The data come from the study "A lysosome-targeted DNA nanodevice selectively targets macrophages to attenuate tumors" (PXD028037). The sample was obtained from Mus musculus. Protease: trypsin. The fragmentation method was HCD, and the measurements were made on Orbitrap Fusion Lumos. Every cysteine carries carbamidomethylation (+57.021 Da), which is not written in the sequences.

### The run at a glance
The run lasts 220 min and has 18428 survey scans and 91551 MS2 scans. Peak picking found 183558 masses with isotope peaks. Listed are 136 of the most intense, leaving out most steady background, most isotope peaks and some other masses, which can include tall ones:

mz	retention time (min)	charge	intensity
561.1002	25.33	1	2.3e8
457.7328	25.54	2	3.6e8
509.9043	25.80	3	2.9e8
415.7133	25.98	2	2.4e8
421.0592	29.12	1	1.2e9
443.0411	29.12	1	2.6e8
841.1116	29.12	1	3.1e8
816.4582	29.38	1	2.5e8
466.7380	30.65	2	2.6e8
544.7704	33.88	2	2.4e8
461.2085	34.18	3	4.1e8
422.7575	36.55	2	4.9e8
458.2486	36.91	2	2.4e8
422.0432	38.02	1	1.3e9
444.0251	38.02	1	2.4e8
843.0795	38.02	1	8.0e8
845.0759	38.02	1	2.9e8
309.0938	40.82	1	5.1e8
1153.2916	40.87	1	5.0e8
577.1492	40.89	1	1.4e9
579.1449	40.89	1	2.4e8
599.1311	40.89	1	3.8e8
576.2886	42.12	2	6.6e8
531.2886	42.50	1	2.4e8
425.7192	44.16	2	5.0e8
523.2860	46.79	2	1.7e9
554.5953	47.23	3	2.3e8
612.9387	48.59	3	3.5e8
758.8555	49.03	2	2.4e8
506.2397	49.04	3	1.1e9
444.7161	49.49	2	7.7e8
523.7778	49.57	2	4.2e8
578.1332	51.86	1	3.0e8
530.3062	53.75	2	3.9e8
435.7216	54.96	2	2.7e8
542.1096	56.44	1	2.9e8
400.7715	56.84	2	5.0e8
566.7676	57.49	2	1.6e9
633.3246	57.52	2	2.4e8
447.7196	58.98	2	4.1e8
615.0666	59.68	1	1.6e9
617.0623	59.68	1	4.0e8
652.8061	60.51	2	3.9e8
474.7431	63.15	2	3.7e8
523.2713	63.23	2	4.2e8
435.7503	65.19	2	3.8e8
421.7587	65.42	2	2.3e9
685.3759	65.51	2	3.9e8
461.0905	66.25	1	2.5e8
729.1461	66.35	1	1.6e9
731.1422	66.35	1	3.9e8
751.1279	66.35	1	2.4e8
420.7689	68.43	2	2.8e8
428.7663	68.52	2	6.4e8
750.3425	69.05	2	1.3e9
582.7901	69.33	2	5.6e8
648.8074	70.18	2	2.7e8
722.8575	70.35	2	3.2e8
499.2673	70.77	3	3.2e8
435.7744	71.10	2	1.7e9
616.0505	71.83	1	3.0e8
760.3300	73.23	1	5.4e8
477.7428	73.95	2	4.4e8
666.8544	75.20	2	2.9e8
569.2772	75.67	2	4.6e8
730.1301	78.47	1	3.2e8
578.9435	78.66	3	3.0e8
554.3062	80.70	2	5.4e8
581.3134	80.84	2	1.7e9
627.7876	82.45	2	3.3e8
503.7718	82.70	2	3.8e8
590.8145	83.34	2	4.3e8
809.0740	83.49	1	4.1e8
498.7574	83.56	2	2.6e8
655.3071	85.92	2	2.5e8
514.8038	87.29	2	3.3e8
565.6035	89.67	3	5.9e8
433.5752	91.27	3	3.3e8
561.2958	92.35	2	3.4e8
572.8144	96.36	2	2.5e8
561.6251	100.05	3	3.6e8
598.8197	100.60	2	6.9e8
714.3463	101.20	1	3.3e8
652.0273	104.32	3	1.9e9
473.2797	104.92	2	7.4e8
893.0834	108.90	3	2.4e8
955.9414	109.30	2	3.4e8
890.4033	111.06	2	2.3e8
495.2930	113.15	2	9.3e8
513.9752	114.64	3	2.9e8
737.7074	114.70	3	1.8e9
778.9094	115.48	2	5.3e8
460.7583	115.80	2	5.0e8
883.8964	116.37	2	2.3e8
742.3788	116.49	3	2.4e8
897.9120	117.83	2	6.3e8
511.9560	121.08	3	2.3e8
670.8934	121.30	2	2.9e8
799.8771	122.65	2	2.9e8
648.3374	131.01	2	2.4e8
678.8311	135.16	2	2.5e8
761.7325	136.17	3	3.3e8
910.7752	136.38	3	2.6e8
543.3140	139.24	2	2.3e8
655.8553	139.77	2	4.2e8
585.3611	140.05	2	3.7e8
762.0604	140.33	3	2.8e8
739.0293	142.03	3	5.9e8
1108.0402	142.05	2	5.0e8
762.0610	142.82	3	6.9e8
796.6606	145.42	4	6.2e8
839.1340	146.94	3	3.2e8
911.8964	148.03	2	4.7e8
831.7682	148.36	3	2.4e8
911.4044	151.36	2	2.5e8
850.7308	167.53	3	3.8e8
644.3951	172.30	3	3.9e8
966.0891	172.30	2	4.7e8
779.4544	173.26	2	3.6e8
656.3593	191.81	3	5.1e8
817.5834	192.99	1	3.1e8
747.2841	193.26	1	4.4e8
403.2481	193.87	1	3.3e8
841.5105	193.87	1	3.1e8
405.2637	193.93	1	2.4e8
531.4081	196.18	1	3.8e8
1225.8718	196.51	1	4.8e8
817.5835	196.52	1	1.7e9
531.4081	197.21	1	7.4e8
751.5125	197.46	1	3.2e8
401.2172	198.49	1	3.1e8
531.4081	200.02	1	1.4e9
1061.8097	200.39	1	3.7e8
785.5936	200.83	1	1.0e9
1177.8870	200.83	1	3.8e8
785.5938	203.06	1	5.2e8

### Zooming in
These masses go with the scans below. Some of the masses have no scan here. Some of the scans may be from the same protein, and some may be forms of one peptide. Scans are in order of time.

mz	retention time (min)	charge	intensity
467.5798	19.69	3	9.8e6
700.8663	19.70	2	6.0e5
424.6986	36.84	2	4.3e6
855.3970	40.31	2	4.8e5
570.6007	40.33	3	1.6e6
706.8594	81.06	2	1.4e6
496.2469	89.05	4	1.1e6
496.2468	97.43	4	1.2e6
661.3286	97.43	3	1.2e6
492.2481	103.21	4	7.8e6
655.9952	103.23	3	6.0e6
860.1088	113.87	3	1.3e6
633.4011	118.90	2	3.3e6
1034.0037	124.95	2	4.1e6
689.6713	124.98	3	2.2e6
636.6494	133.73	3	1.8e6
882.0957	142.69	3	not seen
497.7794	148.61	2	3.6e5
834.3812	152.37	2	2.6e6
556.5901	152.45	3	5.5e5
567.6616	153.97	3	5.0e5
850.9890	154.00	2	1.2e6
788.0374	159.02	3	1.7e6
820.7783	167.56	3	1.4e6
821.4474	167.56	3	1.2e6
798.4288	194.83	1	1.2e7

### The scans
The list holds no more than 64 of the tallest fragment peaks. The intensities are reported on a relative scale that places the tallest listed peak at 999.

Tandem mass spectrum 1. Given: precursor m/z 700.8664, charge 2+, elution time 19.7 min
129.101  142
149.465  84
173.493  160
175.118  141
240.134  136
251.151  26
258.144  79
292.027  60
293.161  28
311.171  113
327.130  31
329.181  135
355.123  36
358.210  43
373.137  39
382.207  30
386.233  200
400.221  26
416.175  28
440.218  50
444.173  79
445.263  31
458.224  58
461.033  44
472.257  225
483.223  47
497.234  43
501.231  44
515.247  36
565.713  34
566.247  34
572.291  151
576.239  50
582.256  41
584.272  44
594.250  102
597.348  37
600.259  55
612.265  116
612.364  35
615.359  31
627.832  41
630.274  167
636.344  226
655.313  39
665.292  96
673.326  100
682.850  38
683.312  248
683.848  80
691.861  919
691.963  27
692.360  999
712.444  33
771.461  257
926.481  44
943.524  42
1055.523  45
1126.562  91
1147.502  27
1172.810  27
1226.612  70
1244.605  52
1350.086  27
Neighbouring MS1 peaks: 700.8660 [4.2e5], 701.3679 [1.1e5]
Explained peaks:
m/z 175.118: y1
m/z 240.134: b2-H2O
m/z 258.144: b2
m/z 311.171: b3-H2O
m/z 329.181: b3
m/z 373.137: internal-AEGD
m/z 386.233: y7++
m/z 440.218: b4-H2O
m/z 445.263: y3
m/z 458.224: b4
m/z 472.257: y9++
m/z 497.234: b5-H2O
m/z 515.247: b5
m/z 572.291: y11++
m/z 612.265: b6-H2O
m/z 612.364: y5-NH3
m/z 627.832: y12-NH3++
m/z 630.274: b6
m/z 636.344: y12++
m/z 691.861: parent-H2O++
m/z 692.360: parent-NH3++
m/z 771.461: y7
m/z 926.481: y9-NH3
m/z 1055.523: y10-NH3
m/z 1126.562: y11-NH3
m/z 1226.612: b12
ID: EKAEGDAAALNRR [99%]
Source protein: Tropomyosin alpha-4 chain (Tpm4, Q6IRU2)

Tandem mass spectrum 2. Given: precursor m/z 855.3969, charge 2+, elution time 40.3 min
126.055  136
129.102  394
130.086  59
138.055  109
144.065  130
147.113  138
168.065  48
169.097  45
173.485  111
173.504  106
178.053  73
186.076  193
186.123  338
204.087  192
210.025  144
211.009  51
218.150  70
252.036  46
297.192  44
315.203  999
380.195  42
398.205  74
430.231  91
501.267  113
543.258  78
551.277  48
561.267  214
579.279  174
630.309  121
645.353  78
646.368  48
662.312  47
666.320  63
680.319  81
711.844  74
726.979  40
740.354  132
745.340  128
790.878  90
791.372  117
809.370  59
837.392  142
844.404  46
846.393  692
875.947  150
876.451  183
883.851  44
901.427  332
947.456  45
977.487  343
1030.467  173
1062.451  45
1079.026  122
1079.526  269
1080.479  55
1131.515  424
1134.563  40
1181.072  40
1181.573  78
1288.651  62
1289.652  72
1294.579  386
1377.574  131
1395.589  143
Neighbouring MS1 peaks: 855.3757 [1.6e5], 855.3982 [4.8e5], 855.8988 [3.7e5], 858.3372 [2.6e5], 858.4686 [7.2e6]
Explained peaks:
m/z 129.102: y1-H2O
m/z 130.086: y1-NH3
m/z 147.113: y1
m/z 169.097: internal-PA
m/z 186.123: internal-GK
m/z 218.150: y2
m/z 297.192: y3-H2O
m/z 315.203: y3
m/z 398.205: b4-H2O
m/z 430.231: y4
m/z 501.267: y5
m/z 561.267: b5-H2O
m/z 579.279: b5
m/z 630.309: y6
m/z 662.312: b6-H2O
m/z 680.319: b6
m/z 711.844: y13++
m/z 740.354: y14++
m/z 745.340: y7
m/z 790.878: y15++
m/z 809.370: b7
m/z 844.404: y8
m/z 846.393: parent-H2O++
m/z 901.427: y9
m/z 947.456: b9-H2O
m/z 1030.467: y10
m/z 1080.479: b10
m/z 1131.515: y11
m/z 1294.579: y12
m/z 1377.574: b13-H2O
m/z 1395.589: b13
ID: ETGKYTEGVDEADPAK [99%]
Source protein: Interferon regulatory factor 5 (Irf5, P56477)

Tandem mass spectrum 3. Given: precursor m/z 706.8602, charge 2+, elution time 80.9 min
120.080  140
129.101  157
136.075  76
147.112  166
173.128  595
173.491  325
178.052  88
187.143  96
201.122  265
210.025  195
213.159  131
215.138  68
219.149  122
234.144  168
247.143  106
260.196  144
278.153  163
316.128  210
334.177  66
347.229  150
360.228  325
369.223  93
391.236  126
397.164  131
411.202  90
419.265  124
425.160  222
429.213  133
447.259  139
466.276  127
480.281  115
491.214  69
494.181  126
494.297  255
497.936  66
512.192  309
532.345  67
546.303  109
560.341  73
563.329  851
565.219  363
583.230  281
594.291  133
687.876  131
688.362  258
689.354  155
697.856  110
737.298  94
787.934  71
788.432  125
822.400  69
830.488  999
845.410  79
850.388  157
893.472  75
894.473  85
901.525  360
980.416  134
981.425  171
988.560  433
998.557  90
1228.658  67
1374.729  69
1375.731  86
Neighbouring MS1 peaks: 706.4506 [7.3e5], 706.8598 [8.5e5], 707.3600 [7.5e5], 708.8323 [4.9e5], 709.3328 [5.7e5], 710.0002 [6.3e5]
Explained peaks:
m/z 369.223: y3
m/z 397.164: a3
m/z 425.160: b3
m/z 466.276: y4
m/z 494.181: b4-H2O
m/z 512.192: b4
m/z 546.303: y5-NH3
m/z 563.329: y5
m/z 565.219: b5-H2O
m/z 583.230: b5
m/z 697.856: parent-H2O++
m/z 737.298: b7
m/z 830.488: y8
m/z 850.388: b8
m/z 901.525: y9
m/z 988.560: y10
ID: [Acetyl]-MNHSAPGIPPPPR [99%]
Source protein: Interferon regulatory factor 5 (Irf5, P56477)

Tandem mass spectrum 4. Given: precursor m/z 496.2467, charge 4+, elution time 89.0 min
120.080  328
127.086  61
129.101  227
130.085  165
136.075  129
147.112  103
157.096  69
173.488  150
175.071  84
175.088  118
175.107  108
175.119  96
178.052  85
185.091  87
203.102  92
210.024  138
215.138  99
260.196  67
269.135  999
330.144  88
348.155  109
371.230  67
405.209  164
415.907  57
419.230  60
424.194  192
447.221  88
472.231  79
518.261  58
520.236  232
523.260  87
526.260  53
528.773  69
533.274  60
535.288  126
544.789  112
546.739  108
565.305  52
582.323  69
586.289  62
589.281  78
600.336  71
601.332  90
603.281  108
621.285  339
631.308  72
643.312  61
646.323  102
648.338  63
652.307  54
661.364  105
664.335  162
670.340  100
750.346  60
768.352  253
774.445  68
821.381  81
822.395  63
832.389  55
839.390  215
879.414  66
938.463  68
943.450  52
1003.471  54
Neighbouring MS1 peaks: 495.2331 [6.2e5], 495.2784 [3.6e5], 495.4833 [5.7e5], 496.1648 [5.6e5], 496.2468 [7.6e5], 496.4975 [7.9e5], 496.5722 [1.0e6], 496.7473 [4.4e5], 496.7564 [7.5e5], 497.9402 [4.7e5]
Explained peaks:
m/z 129.101: y1-H2O
m/z 130.085: y1-NH3
m/z 147.112: y1
m/z 175.088: a2
m/z 260.196: y2
m/z 371.230: y3-NH3
m/z 518.261: y4-NH3
m/z 535.288: y4
m/z 546.739: b9++
m/z 600.336: y5-CH4SO
m/z 603.281: b10++
m/z 646.323: y5-H2O
m/z 664.335: y5
m/z 832.389: b7
ID: AMKDEEKMEILEM[Oxidation]QLK [90%]
Source protein: Tropomyosin alpha-4 chain (Tpm4, Q6IRU2)

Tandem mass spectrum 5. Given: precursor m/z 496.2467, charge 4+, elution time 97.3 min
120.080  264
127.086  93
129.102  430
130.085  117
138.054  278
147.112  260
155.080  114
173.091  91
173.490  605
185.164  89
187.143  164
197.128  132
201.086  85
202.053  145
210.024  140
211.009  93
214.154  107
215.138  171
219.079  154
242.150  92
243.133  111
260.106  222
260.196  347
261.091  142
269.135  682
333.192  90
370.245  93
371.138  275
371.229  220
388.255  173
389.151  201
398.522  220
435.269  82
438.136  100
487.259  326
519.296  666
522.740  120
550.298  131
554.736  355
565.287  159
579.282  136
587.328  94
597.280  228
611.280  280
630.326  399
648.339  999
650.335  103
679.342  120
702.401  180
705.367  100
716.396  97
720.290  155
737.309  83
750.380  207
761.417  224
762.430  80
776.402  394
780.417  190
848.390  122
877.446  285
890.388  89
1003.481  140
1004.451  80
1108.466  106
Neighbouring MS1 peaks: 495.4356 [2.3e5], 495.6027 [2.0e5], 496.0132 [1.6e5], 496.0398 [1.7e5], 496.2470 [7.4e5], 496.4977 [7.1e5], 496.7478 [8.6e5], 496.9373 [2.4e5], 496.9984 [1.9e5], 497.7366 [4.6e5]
Explained peaks:
m/z 129.102: y1-H2O
m/z 130.085: y1-NH3
m/z 147.112: y1
m/z 155.080: b2-CH4SO
m/z 219.079: b2
m/z 260.196: y2
m/z 370.245: y3-H2O
m/z 371.138: internal-EMQ-H2O
m/z 371.229: y3-NH3
m/z 388.255: y3
m/z 389.151: internal-EMQ
m/z 487.259: internal-MEIL
m/z 519.296: y4
m/z 554.736: b9++
m/z 611.280: b10++
m/z 630.326: y5-H2O
m/z 648.339: y5
m/z 720.290: b6
m/z 761.417: y6
m/z 848.390: b7
m/z 1108.466: b9
ID: AM[Oxidation]KDEEKMEILEMQLK [99%]
Source protein: Tropomyosin alpha-4 chain (Tpm4, Q6IRU2)
Probably co-isolated: QLAEDFLR/2 at m/z 496.26, with b2 242.150, y3 435.269, y4 550.298, y5 679.342, y6 750.380

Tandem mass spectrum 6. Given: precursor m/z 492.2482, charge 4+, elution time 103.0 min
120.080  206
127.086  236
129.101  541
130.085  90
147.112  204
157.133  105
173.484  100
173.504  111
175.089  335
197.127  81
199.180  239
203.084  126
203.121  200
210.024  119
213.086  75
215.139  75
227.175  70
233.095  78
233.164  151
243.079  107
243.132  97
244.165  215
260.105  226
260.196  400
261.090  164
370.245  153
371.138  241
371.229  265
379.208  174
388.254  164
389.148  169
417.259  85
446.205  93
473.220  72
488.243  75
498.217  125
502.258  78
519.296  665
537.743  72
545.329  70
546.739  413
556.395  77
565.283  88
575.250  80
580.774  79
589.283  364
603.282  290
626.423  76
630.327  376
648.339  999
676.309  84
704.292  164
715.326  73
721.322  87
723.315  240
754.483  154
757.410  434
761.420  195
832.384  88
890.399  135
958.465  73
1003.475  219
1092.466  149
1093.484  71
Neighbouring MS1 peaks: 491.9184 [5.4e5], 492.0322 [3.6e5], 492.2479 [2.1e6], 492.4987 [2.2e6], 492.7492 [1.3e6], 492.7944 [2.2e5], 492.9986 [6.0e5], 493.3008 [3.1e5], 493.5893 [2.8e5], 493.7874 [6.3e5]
Relative to scan 4, the neutral mass is about 15.99 Da lighter. The peaks in common include scan 4's b7, b9++, b10++, y1 and y2. Moved by the same mass: scan 4's y4 to 519.296, y5 to 648.339.
Explained peaks:
m/z 129.101: y1-H2O
m/z 130.085: y1-NH3
m/z 147.112: y1
m/z 175.089: a2
m/z 199.180: internal-IL-CO
m/z 203.084: b2
m/z 215.139: internal-EI-CO
m/z 227.175: internal-IL
m/z 233.095: internal-ME-CO
m/z 243.079: internal-ME-H2O
m/z 243.132: internal-EI
m/z 260.105: internal-MQ
m/z 260.196: y2
m/z 261.090: internal-ME
m/z 370.245: y3-H2O
m/z 371.138: internal-EMQ-H2O
m/z 371.229: y3-NH3
m/z 388.254: y3
m/z 389.148: internal-EMQ
m/z 446.205: b4
m/z 519.296: y4
m/z 546.739: b9++
m/z 575.250: b5
m/z 603.282: b10++
m/z 630.327: y5-H2O
m/z 648.339: y5
m/z 704.292: b6
m/z 715.326: b12-H2O++
m/z 761.420: y6
m/z 832.384: b7
m/z 1092.466: b9
ID: AMKDEEKMEILEMQLK [99%]
Source protein: Tropomyosin alpha-4 chain (Tpm4, Q6IRU2)

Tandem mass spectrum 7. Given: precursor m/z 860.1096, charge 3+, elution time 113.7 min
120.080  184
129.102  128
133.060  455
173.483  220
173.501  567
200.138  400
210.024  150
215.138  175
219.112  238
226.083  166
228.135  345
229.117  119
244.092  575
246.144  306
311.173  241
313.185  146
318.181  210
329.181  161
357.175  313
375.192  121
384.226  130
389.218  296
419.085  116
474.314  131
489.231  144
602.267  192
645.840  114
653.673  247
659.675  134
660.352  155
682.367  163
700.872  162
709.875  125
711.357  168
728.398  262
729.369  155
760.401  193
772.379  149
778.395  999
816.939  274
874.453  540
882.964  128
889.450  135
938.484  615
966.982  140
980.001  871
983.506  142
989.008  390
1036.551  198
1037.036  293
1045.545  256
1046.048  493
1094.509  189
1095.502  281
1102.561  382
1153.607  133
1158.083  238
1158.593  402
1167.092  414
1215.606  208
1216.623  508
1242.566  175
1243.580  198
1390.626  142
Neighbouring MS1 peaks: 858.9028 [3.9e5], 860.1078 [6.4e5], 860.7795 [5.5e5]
Explained peaks:
m/z 133.060: y1
m/z 200.138: internal-AK
m/z 215.138: internal-TL
m/z 226.083: internal-EN-H2O
m/z 228.135: y2-H2O
m/z 229.117: y2-NH3
m/z 244.092: internal-EN
m/z 246.144: y2
m/z 311.173: internal-AKE-H2O
m/z 313.185: b3
m/z 329.181: internal-AKE
m/z 357.175: y3-H2O
m/z 375.192: y3
m/z 384.226: b4
m/z 489.231: y4
m/z 645.840: b12++
m/z 700.872: b13-H2O++
m/z 709.875: b13++
m/z 760.401: b14++
m/z 816.939: b15++
m/z 874.453: b16++
m/z 938.484: b17++
m/z 980.001: b18-H2O++
m/z 983.506: b9
m/z 989.008: b18++
m/z 1036.551: b19-H2O++
m/z 1037.036: b19-NH3++
m/z 1045.545: b19++
m/z 1046.048: b19++ M+1
m/z 1102.561: b20++
m/z 1153.607: b11
m/z 1158.083: b21-H2O++
m/z 1158.593: b21-NH3++
m/z 1167.092: b21++
ID: LAQAKEENVGLHQTLDQTLNELN [99%]
Source protein: Tropomyosin alpha-4 chain (Tpm4, Q6IRU2)

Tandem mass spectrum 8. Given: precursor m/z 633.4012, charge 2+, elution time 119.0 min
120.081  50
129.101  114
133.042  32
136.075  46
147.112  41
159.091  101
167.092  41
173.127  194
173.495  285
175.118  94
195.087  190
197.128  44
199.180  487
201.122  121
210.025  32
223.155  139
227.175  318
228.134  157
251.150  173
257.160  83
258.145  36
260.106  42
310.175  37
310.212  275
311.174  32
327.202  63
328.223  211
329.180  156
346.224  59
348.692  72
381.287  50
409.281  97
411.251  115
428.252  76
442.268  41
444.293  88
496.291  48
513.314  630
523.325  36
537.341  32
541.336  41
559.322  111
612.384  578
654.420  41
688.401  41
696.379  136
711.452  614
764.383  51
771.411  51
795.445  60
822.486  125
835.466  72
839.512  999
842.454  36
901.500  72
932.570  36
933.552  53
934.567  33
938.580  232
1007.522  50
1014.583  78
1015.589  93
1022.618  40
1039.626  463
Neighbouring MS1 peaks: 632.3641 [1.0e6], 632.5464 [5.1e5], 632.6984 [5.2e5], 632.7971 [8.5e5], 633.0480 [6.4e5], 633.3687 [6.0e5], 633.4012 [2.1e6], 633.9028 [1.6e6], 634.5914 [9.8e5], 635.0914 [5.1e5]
Explained peaks:
m/z 173.127: internal-TV-CO
m/z 175.118: y1
m/z 197.128: internal-VP
m/z 199.180: a2
m/z 201.122: internal-TV
m/z 227.175: b2
m/z 228.134: internal-VQ
m/z 310.212: b3-H2O
m/z 311.174: internal-TVQ-H2O
m/z 327.202: internal-VQV
m/z 328.223: b3
m/z 329.180: internal-TVQ
m/z 409.281: b4-H2O
m/z 428.252: internal-TVQV
m/z 442.268: internal-ITVQ
m/z 496.291: y5-NH3
m/z 513.314: y5
m/z 537.341: b5-H2O
m/z 612.384: y6
m/z 654.420: b6
m/z 711.452: y7
m/z 822.486: y8-NH3
m/z 839.512: y8
m/z 938.580: y9
m/z 1039.626: y10
ID: LITVQVVPVAAR [99%]
Source protein: Interferon regulatory factor 5 (Irf5, P56477)
Probably co-isolated: GHTAISYCHETMTGWVHDVLGR/4 at m/z 632.55, with b2 195.087, y4 444.293, y5 559.322, y6 696.379, y7 795.445

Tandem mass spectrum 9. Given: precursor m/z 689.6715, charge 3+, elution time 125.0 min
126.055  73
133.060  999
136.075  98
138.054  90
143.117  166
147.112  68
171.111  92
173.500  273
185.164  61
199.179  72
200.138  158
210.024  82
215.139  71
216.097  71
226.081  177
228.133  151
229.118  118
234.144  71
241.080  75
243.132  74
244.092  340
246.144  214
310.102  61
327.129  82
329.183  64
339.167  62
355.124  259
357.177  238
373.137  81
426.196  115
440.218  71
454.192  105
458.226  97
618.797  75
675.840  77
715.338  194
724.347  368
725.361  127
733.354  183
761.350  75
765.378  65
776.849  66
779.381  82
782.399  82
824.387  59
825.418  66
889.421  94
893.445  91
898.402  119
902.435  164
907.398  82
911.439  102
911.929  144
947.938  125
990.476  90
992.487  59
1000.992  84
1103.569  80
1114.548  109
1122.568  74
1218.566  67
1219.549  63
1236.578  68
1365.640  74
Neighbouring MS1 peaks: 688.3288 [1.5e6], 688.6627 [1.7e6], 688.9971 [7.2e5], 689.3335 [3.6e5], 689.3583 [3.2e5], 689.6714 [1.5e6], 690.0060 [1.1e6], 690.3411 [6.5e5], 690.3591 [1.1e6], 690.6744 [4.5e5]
Compared with scan 7, this peptide measures about 511.31 Da lighter. Shared peaks include that scan's y1 and y2. Shifted by that mass, divided by the ion's charge: scan 7's b16++ to 618.797 (b11++ here), b18++ to 733.354 (b13++ here), b21++ to 911.439 (b16++ here).
Explained peaks:
m/z 133.060: y1
m/z 143.117: internal-GL-CO
m/z 171.111: internal-GL
m/z 215.139: internal-TL
m/z 216.097: internal-EN-CO
m/z 226.081: internal-EN-H2O
m/z 228.133: y2-H2O
m/z 229.118: y2-NH3
m/z 241.080: b2-H2O
m/z 243.132: internal-EL
m/z 244.092: internal-EN
m/z 246.144: y2
m/z 329.183: internal-TLN
m/z 355.124: b3-H2O
m/z 357.177: y3-H2O
m/z 373.137: b3
m/z 454.192: b4-H2O
m/z 458.226: internal-QTLD
m/z 618.797: b11++
m/z 724.347: b13-H2O++
m/z 733.354: b13++
m/z 761.350: b7-H2O
m/z 779.381: b7
m/z 889.421: b8-H2O
m/z 902.435: b16-H2O++
m/z 911.439: b16++
m/z 990.476: b9-H2O
m/z 1103.569: b10-H2O
m/z 1218.566: b11-H2O
m/z 1219.549: b11-NH3
m/z 1236.578: b11
ID: EENVGLHQTLDQTLNELN [90%]
Source protein: Tropomyosin alpha-4 chain (Tpm4, Q6IRU2)

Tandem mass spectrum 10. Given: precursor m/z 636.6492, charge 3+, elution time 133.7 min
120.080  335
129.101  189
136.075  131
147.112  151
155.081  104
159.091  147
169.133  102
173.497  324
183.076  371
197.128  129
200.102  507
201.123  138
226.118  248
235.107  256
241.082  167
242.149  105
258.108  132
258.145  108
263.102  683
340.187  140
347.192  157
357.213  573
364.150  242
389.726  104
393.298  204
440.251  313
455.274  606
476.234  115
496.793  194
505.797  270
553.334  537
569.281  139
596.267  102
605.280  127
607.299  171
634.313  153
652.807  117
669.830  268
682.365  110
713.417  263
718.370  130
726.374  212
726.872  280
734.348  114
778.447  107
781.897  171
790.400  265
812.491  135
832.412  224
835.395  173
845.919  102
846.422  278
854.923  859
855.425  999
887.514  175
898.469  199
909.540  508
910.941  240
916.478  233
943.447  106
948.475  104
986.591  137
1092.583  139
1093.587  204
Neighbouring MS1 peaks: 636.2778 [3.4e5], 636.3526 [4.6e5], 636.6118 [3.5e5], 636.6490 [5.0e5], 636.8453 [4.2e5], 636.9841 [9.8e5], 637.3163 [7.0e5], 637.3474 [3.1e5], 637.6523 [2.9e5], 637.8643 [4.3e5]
Explained peaks: no assignments
ID: unassigned

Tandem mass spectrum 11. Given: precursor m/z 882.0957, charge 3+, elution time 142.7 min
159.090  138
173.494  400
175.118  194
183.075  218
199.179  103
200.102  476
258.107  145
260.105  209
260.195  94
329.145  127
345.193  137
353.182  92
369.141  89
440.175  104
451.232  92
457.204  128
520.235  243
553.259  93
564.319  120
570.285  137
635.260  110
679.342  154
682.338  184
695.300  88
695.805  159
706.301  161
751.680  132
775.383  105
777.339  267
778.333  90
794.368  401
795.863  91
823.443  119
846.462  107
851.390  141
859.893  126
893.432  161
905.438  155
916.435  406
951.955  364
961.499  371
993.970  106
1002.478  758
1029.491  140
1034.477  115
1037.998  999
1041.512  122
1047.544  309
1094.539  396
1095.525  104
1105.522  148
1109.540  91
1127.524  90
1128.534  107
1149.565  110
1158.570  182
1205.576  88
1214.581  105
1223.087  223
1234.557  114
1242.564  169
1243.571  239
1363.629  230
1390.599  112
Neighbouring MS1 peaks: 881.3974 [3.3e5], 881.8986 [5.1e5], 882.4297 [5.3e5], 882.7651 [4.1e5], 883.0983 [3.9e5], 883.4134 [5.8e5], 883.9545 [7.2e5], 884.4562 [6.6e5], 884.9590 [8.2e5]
Explained peaks:
m/z 175.118: y1
m/z 183.075: b2-NH3
m/z 200.102: b2
m/z 258.107: internal-QE
m/z 329.145: b3
m/z 440.175: b4-NH3
m/z 457.204: b4
m/z 520.235: y4
m/z 553.259: y10++
m/z 570.285: b5
m/z 635.260: y5
m/z 706.301: y6
m/z 777.339: y7
m/z 795.863: y14++
m/z 851.390: y15-NH3++
m/z 859.893: y15++
m/z 905.438: y8
m/z 916.435: y16++
m/z 951.955: y17++
m/z 993.970: y18-NH3++
m/z 1002.478: y18++
m/z 1029.491: y19-NH3++
m/z 1034.477: y9
m/z 1037.998: y19++
m/z 1094.539: y20++
m/z 1105.522: y10
m/z 1149.565: y21-H2O++
m/z 1158.570: y21++
m/z 1214.581: y22-NH3++
m/z 1223.087: y22++
m/z 1234.557: y11
ID: AQEQLATALQNLEEAEKAADESER [99%]
Source protein: Tropomyosin alpha-4 chain (Tpm4, Q6IRU2)

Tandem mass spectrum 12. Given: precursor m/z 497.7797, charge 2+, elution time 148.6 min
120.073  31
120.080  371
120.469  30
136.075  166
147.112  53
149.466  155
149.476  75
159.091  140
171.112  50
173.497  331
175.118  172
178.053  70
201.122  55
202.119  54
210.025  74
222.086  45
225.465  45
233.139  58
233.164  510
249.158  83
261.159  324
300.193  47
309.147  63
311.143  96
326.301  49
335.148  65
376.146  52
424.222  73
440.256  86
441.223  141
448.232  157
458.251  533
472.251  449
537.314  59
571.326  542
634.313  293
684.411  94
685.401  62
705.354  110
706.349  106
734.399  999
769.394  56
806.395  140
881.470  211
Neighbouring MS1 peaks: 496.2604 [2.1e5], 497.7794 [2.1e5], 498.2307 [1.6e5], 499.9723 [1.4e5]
Explained peaks:
m/z 120.080: imm(F)
m/z 136.075: imm(Y)
m/z 159.091: imm(W)
m/z 175.118: y1
m/z 233.164: a2
m/z 261.159: b2
m/z 424.222: b3
m/z 441.223: y3-NH3
m/z 458.251: y3
m/z 537.314: b4
m/z 571.326: y4
m/z 734.399: y5
m/z 881.470: y6
ID: LFYIPWR [99%]
Source protein: Interferon regulatory factor 5 (Irf5, P56477)

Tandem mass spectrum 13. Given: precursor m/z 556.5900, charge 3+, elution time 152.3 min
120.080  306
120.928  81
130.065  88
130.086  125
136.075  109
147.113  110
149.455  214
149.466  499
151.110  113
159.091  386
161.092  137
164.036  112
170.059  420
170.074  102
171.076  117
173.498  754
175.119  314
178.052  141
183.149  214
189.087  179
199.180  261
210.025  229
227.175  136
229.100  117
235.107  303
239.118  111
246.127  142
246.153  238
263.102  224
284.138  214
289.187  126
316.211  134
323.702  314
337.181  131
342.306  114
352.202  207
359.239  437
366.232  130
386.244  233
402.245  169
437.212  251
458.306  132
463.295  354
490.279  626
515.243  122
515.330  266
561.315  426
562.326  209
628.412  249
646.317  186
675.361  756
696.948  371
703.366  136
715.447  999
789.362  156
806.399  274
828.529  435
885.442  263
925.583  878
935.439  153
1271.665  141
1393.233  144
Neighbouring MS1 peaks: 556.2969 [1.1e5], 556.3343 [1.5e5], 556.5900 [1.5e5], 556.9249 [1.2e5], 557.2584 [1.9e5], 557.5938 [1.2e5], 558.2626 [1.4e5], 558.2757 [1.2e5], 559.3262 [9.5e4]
Explained peaks:
m/z 161.092: a2
m/z 171.076: b2-H2O
m/z 175.119: y1
m/z 189.087: b2
m/z 246.153: y2
m/z 359.239: y3
m/z 490.279: y4
m/z 561.315: y5
m/z 675.361: y6
m/z 806.399: y7
m/z 935.439: y8
ID: STGGGLMEEMNAMLAR [99%]
Source protein: Vasodilator-stimulated phosphoprotein (Vasp, P70460)

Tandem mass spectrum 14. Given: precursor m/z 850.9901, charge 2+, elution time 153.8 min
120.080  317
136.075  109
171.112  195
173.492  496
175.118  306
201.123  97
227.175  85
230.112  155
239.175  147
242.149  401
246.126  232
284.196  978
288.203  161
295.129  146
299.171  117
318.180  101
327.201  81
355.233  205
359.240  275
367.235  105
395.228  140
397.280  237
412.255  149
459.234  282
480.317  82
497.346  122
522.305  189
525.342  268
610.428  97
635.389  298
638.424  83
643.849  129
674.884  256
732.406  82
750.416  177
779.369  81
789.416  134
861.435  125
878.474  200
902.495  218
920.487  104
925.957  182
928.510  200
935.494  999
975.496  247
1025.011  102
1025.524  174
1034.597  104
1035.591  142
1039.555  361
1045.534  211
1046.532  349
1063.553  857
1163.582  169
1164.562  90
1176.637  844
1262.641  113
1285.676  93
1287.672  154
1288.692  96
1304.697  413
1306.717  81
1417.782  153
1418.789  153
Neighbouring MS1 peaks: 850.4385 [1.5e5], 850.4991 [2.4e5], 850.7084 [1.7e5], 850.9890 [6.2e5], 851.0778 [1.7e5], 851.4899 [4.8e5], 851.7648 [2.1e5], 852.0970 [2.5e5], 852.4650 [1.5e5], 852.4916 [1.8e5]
Explained peaks:
m/z 136.075: imm(Y)
m/z 171.112: b2
m/z 175.118: y1
m/z 227.175: internal-LI
m/z 242.149: internal-LQ
m/z 284.196: b3
m/z 288.203: y2
m/z 299.171: internal-LQG
m/z 355.233: internal-ILQ
m/z 359.240: y3
m/z 397.280: b4
m/z 497.346: a5
m/z 522.305: y4
m/z 525.342: b5
m/z 610.428: a6
m/z 635.389: y5
m/z 638.424: b6
m/z 643.849: y11-H2O++
m/z 732.406: y6-H2O
m/z 750.416: y6
m/z 878.474: y7
m/z 935.494: y8
m/z 1045.534: y9-H2O
m/z 1046.532: y9-NH3
m/z 1063.553: y9
m/z 1176.637: y10
m/z 1287.672: y11-NH3
m/z 1304.697: y11
m/z 1417.782: y12
m/z 1418.789: y12 M+1
ID: GLILQLQGQDLYAIR [99%]
Source protein: Interferon regulatory factor 5 (Irf5, P56477)

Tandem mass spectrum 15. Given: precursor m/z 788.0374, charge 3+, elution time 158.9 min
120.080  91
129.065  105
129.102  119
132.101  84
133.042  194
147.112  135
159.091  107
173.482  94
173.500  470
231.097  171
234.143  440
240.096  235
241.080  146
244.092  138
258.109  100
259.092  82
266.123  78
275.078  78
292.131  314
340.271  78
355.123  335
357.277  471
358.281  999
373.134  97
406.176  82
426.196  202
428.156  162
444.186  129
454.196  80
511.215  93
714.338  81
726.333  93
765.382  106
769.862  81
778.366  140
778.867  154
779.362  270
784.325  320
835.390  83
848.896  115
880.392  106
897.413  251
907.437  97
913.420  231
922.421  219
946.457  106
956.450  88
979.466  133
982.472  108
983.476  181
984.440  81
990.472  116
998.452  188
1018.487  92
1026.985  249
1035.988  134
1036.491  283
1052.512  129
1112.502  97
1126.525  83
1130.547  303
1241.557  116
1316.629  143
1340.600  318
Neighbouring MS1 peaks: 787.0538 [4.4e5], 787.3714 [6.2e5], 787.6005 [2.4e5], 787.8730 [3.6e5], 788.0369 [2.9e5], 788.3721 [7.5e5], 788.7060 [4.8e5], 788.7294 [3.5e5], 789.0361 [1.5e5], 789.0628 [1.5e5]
Explained peaks:
m/z 132.101: y1
m/z 133.042: imm(C(cam))
m/z 231.097: a2
m/z 241.080: b2-H2O
m/z 259.092: b2
m/z 292.131: y2
m/z 355.123: b3-H2O
m/z 373.134: b3
m/z 406.176: y3
m/z 454.196: b4-H2O
m/z 511.215: b5-H2O
m/z 779.362: b7
m/z 784.325: y6
m/z 880.392: y7-NH3
m/z 897.413: y7
m/z 907.437: b8
m/z 913.420: b16-H2O++
m/z 922.421: b16++
m/z 990.472: b9-H2O
m/z 998.452: y8
m/z 1026.985: b18-H2O++
m/z 1035.988: b18++
m/z 1036.491: b18++ M+1
m/z 1052.512: y18++
m/z 1126.525: y9
m/z 1241.557: y10
ID: EENVGLHQTLDQTLNELNCI plus a sodium ion in place of a proton (+21.982 Da), site not determined [90%]
Source protein: Tropomyosin alpha-4 chain (Tpm4, Q6IRU2)

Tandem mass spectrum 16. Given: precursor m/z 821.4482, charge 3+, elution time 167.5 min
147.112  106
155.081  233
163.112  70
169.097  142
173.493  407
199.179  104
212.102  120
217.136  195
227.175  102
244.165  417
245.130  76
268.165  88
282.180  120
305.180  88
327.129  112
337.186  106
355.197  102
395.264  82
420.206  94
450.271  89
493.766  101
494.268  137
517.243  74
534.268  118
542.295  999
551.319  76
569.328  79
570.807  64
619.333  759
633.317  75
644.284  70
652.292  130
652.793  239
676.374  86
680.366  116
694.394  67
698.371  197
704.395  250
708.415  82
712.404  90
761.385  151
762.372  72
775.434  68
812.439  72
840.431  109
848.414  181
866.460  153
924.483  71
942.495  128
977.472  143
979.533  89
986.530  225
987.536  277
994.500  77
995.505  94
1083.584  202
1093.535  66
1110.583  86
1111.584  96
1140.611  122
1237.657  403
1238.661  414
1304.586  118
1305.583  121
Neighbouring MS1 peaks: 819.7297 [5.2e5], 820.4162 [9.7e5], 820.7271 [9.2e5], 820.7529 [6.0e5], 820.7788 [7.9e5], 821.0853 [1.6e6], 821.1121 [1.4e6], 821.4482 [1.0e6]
Explained peaks:
m/z 147.112: y1
m/z 155.081: internal-PG
m/z 169.097: internal-PA
m/z 212.102: internal-PN
m/z 217.136: a2
m/z 244.165: y2
m/z 245.130: b2
m/z 268.165: internal-LPG
m/z 282.180: internal-PAL
m/z 355.197: internal-PGLS
m/z 493.766: y9++
m/z 494.268: y9++ M+1
m/z 534.268: internal-PGPPNA
m/z 542.295: y10++
m/z 569.328: internal-PGLSIT
m/z 570.807: y11++
m/z 619.333: y12++
m/z 694.394: b7-H2O
m/z 704.395: y6
m/z 712.404: b7
m/z 775.434: y7
m/z 866.460: y17-NH3++
m/z 924.483: b9-H2O
m/z 942.495: b9
m/z 986.530: y9
m/z 987.536: y9 M+1
m/z 1083.584: y10
m/z 1110.583: b11
m/z 1111.584: b11 M+1
m/z 1140.611: y11
m/z 1237.657: y12
m/z 1238.661: y12 M+1
ID: MLPGLSITEPALPGPPNAPYSLPK with an M+2 precursor [99%]
Source protein: Interferon regulatory factor 5 (Irf5, P56477)

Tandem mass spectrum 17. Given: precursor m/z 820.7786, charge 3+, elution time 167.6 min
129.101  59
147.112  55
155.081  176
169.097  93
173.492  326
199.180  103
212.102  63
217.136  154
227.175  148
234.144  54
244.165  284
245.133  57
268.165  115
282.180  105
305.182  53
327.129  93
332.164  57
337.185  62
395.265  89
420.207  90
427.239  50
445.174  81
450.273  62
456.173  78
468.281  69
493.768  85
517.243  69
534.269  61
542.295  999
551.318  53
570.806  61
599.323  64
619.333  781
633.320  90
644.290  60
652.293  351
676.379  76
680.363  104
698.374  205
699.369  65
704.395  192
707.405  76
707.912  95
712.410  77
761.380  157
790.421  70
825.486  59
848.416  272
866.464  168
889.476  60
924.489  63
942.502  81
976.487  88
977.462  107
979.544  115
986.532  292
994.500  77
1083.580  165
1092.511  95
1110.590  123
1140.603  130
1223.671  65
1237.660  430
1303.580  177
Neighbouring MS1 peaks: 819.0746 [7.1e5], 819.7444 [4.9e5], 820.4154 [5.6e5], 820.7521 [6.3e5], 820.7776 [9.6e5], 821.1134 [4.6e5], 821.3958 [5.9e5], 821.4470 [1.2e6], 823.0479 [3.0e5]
Explained peaks:
m/z 129.101: y1-H2O
m/z 147.112: y1
m/z 155.081: internal-PG
m/z 169.097: internal-PA
m/z 212.102: internal-PN
m/z 217.136: a2
m/z 244.165: y2
m/z 245.133: b2
m/z 268.165: internal-LPG
m/z 282.180: internal-PAL
m/z 468.281: internal-PGLSI
m/z 493.768: y9++
m/z 534.269: internal-PGPPNA
m/z 542.295: y10++
m/z 570.806: y11++
m/z 599.323: b6
m/z 619.333: y12++
m/z 704.395: y6
m/z 712.410: b7
m/z 866.464: y17-NH3++
m/z 889.476: y8
m/z 924.489: b9-H2O
m/z 942.502: b9
m/z 986.532: y9
m/z 1083.580: y10
m/z 1110.590: b11
m/z 1140.603: y11
m/z 1223.671: b12
m/z 1237.660: y12
ID: MLPGLSITEPALPGPPNAPYSLPK [99%]
Source protein: Interferon regulatory factor 5 (Irf5, P56477)
Probably co-isolated: ILLSVVSMLAEPNDESGANVDASK/3 at m/z 820.42, with b2 227.175, y2 234.144, y3 305.182, y4 420.207, y6 633.320, y8 761.380, y9 848.416, y13 1303.580

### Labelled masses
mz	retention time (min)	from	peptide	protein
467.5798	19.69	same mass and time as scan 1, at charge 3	EKAEGDAAALNRR	Tpm4
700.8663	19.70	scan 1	EKAEGDAAALNRR	Tpm4
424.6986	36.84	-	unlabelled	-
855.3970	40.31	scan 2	ETGKYTEGVDEADPAK	Irf5
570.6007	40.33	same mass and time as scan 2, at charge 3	ETGKYTEGVDEADPAK	Irf5
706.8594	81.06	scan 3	[Acetyl]-MNHSAPGIPPPPR	Irf5
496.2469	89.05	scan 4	AMKDEEKMEILEM[Oxidation]QLK	Tpm4
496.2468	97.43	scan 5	AM[Oxidation]KDEEKMEILEMQLK	Tpm4
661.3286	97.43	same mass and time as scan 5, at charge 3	AM[Oxidation]KDEEKMEILEMQLK	Tpm4
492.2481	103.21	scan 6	AMKDEEKMEILEMQLK	Tpm4
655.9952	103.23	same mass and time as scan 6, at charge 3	AMKDEEKMEILEMQLK	Tpm4
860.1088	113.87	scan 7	LAQAKEENVGLHQTLDQTLNELN	Tpm4
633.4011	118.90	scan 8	LITVQVVPVAAR	Irf5
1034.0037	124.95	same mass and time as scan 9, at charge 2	EENVGLHQTLDQTLNELN	Tpm4
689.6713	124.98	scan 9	EENVGLHQTLDQTLNELN	Tpm4
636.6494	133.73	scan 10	unlabelled	-
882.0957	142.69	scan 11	AQEQLATALQNLEEAEKAADESER	Tpm4
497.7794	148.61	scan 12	LFYIPWR	Irf5
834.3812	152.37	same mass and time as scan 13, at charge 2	STGGGLMEEMNAMLAR	Vasp
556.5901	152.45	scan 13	STGGGLMEEMNAMLAR	Vasp
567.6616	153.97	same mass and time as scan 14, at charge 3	GLILQLQGQDLYAIR	Irf5
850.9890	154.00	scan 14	GLILQLQGQDLYAIR	Irf5
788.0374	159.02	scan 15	EENVGLHQTLDQTLNELNCI plus a sodium ion in place of a proton (+21.982 Da), site not determined	Tpm4
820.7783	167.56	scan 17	MLPGLSITEPALPGPPNAPYSLPK	Irf5
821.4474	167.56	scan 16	MLPGLSITEPALPGPPNAPYSLPK with an M+2 precursor	Irf5
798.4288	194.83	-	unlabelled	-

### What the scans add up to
- Scans 1, 4, 5, 6, 7, 9, 11 and 15: 6 peptides of Tropomyosin alpha-4 chain (Tpm4, Q6IRU2). These scans cover residues 43-55, 66-89, 98-113 and 224-248 of its 248 residues.
- Scans 2, 3, 8, 12, 14, 16 and 17: 6 peptides of Interferon regulatory factor 5 (Irf5, P56477). These scans cover residues 1-13, 42-48, 70-85, 152-175, 323-337 and 412-423 of its 497 residues.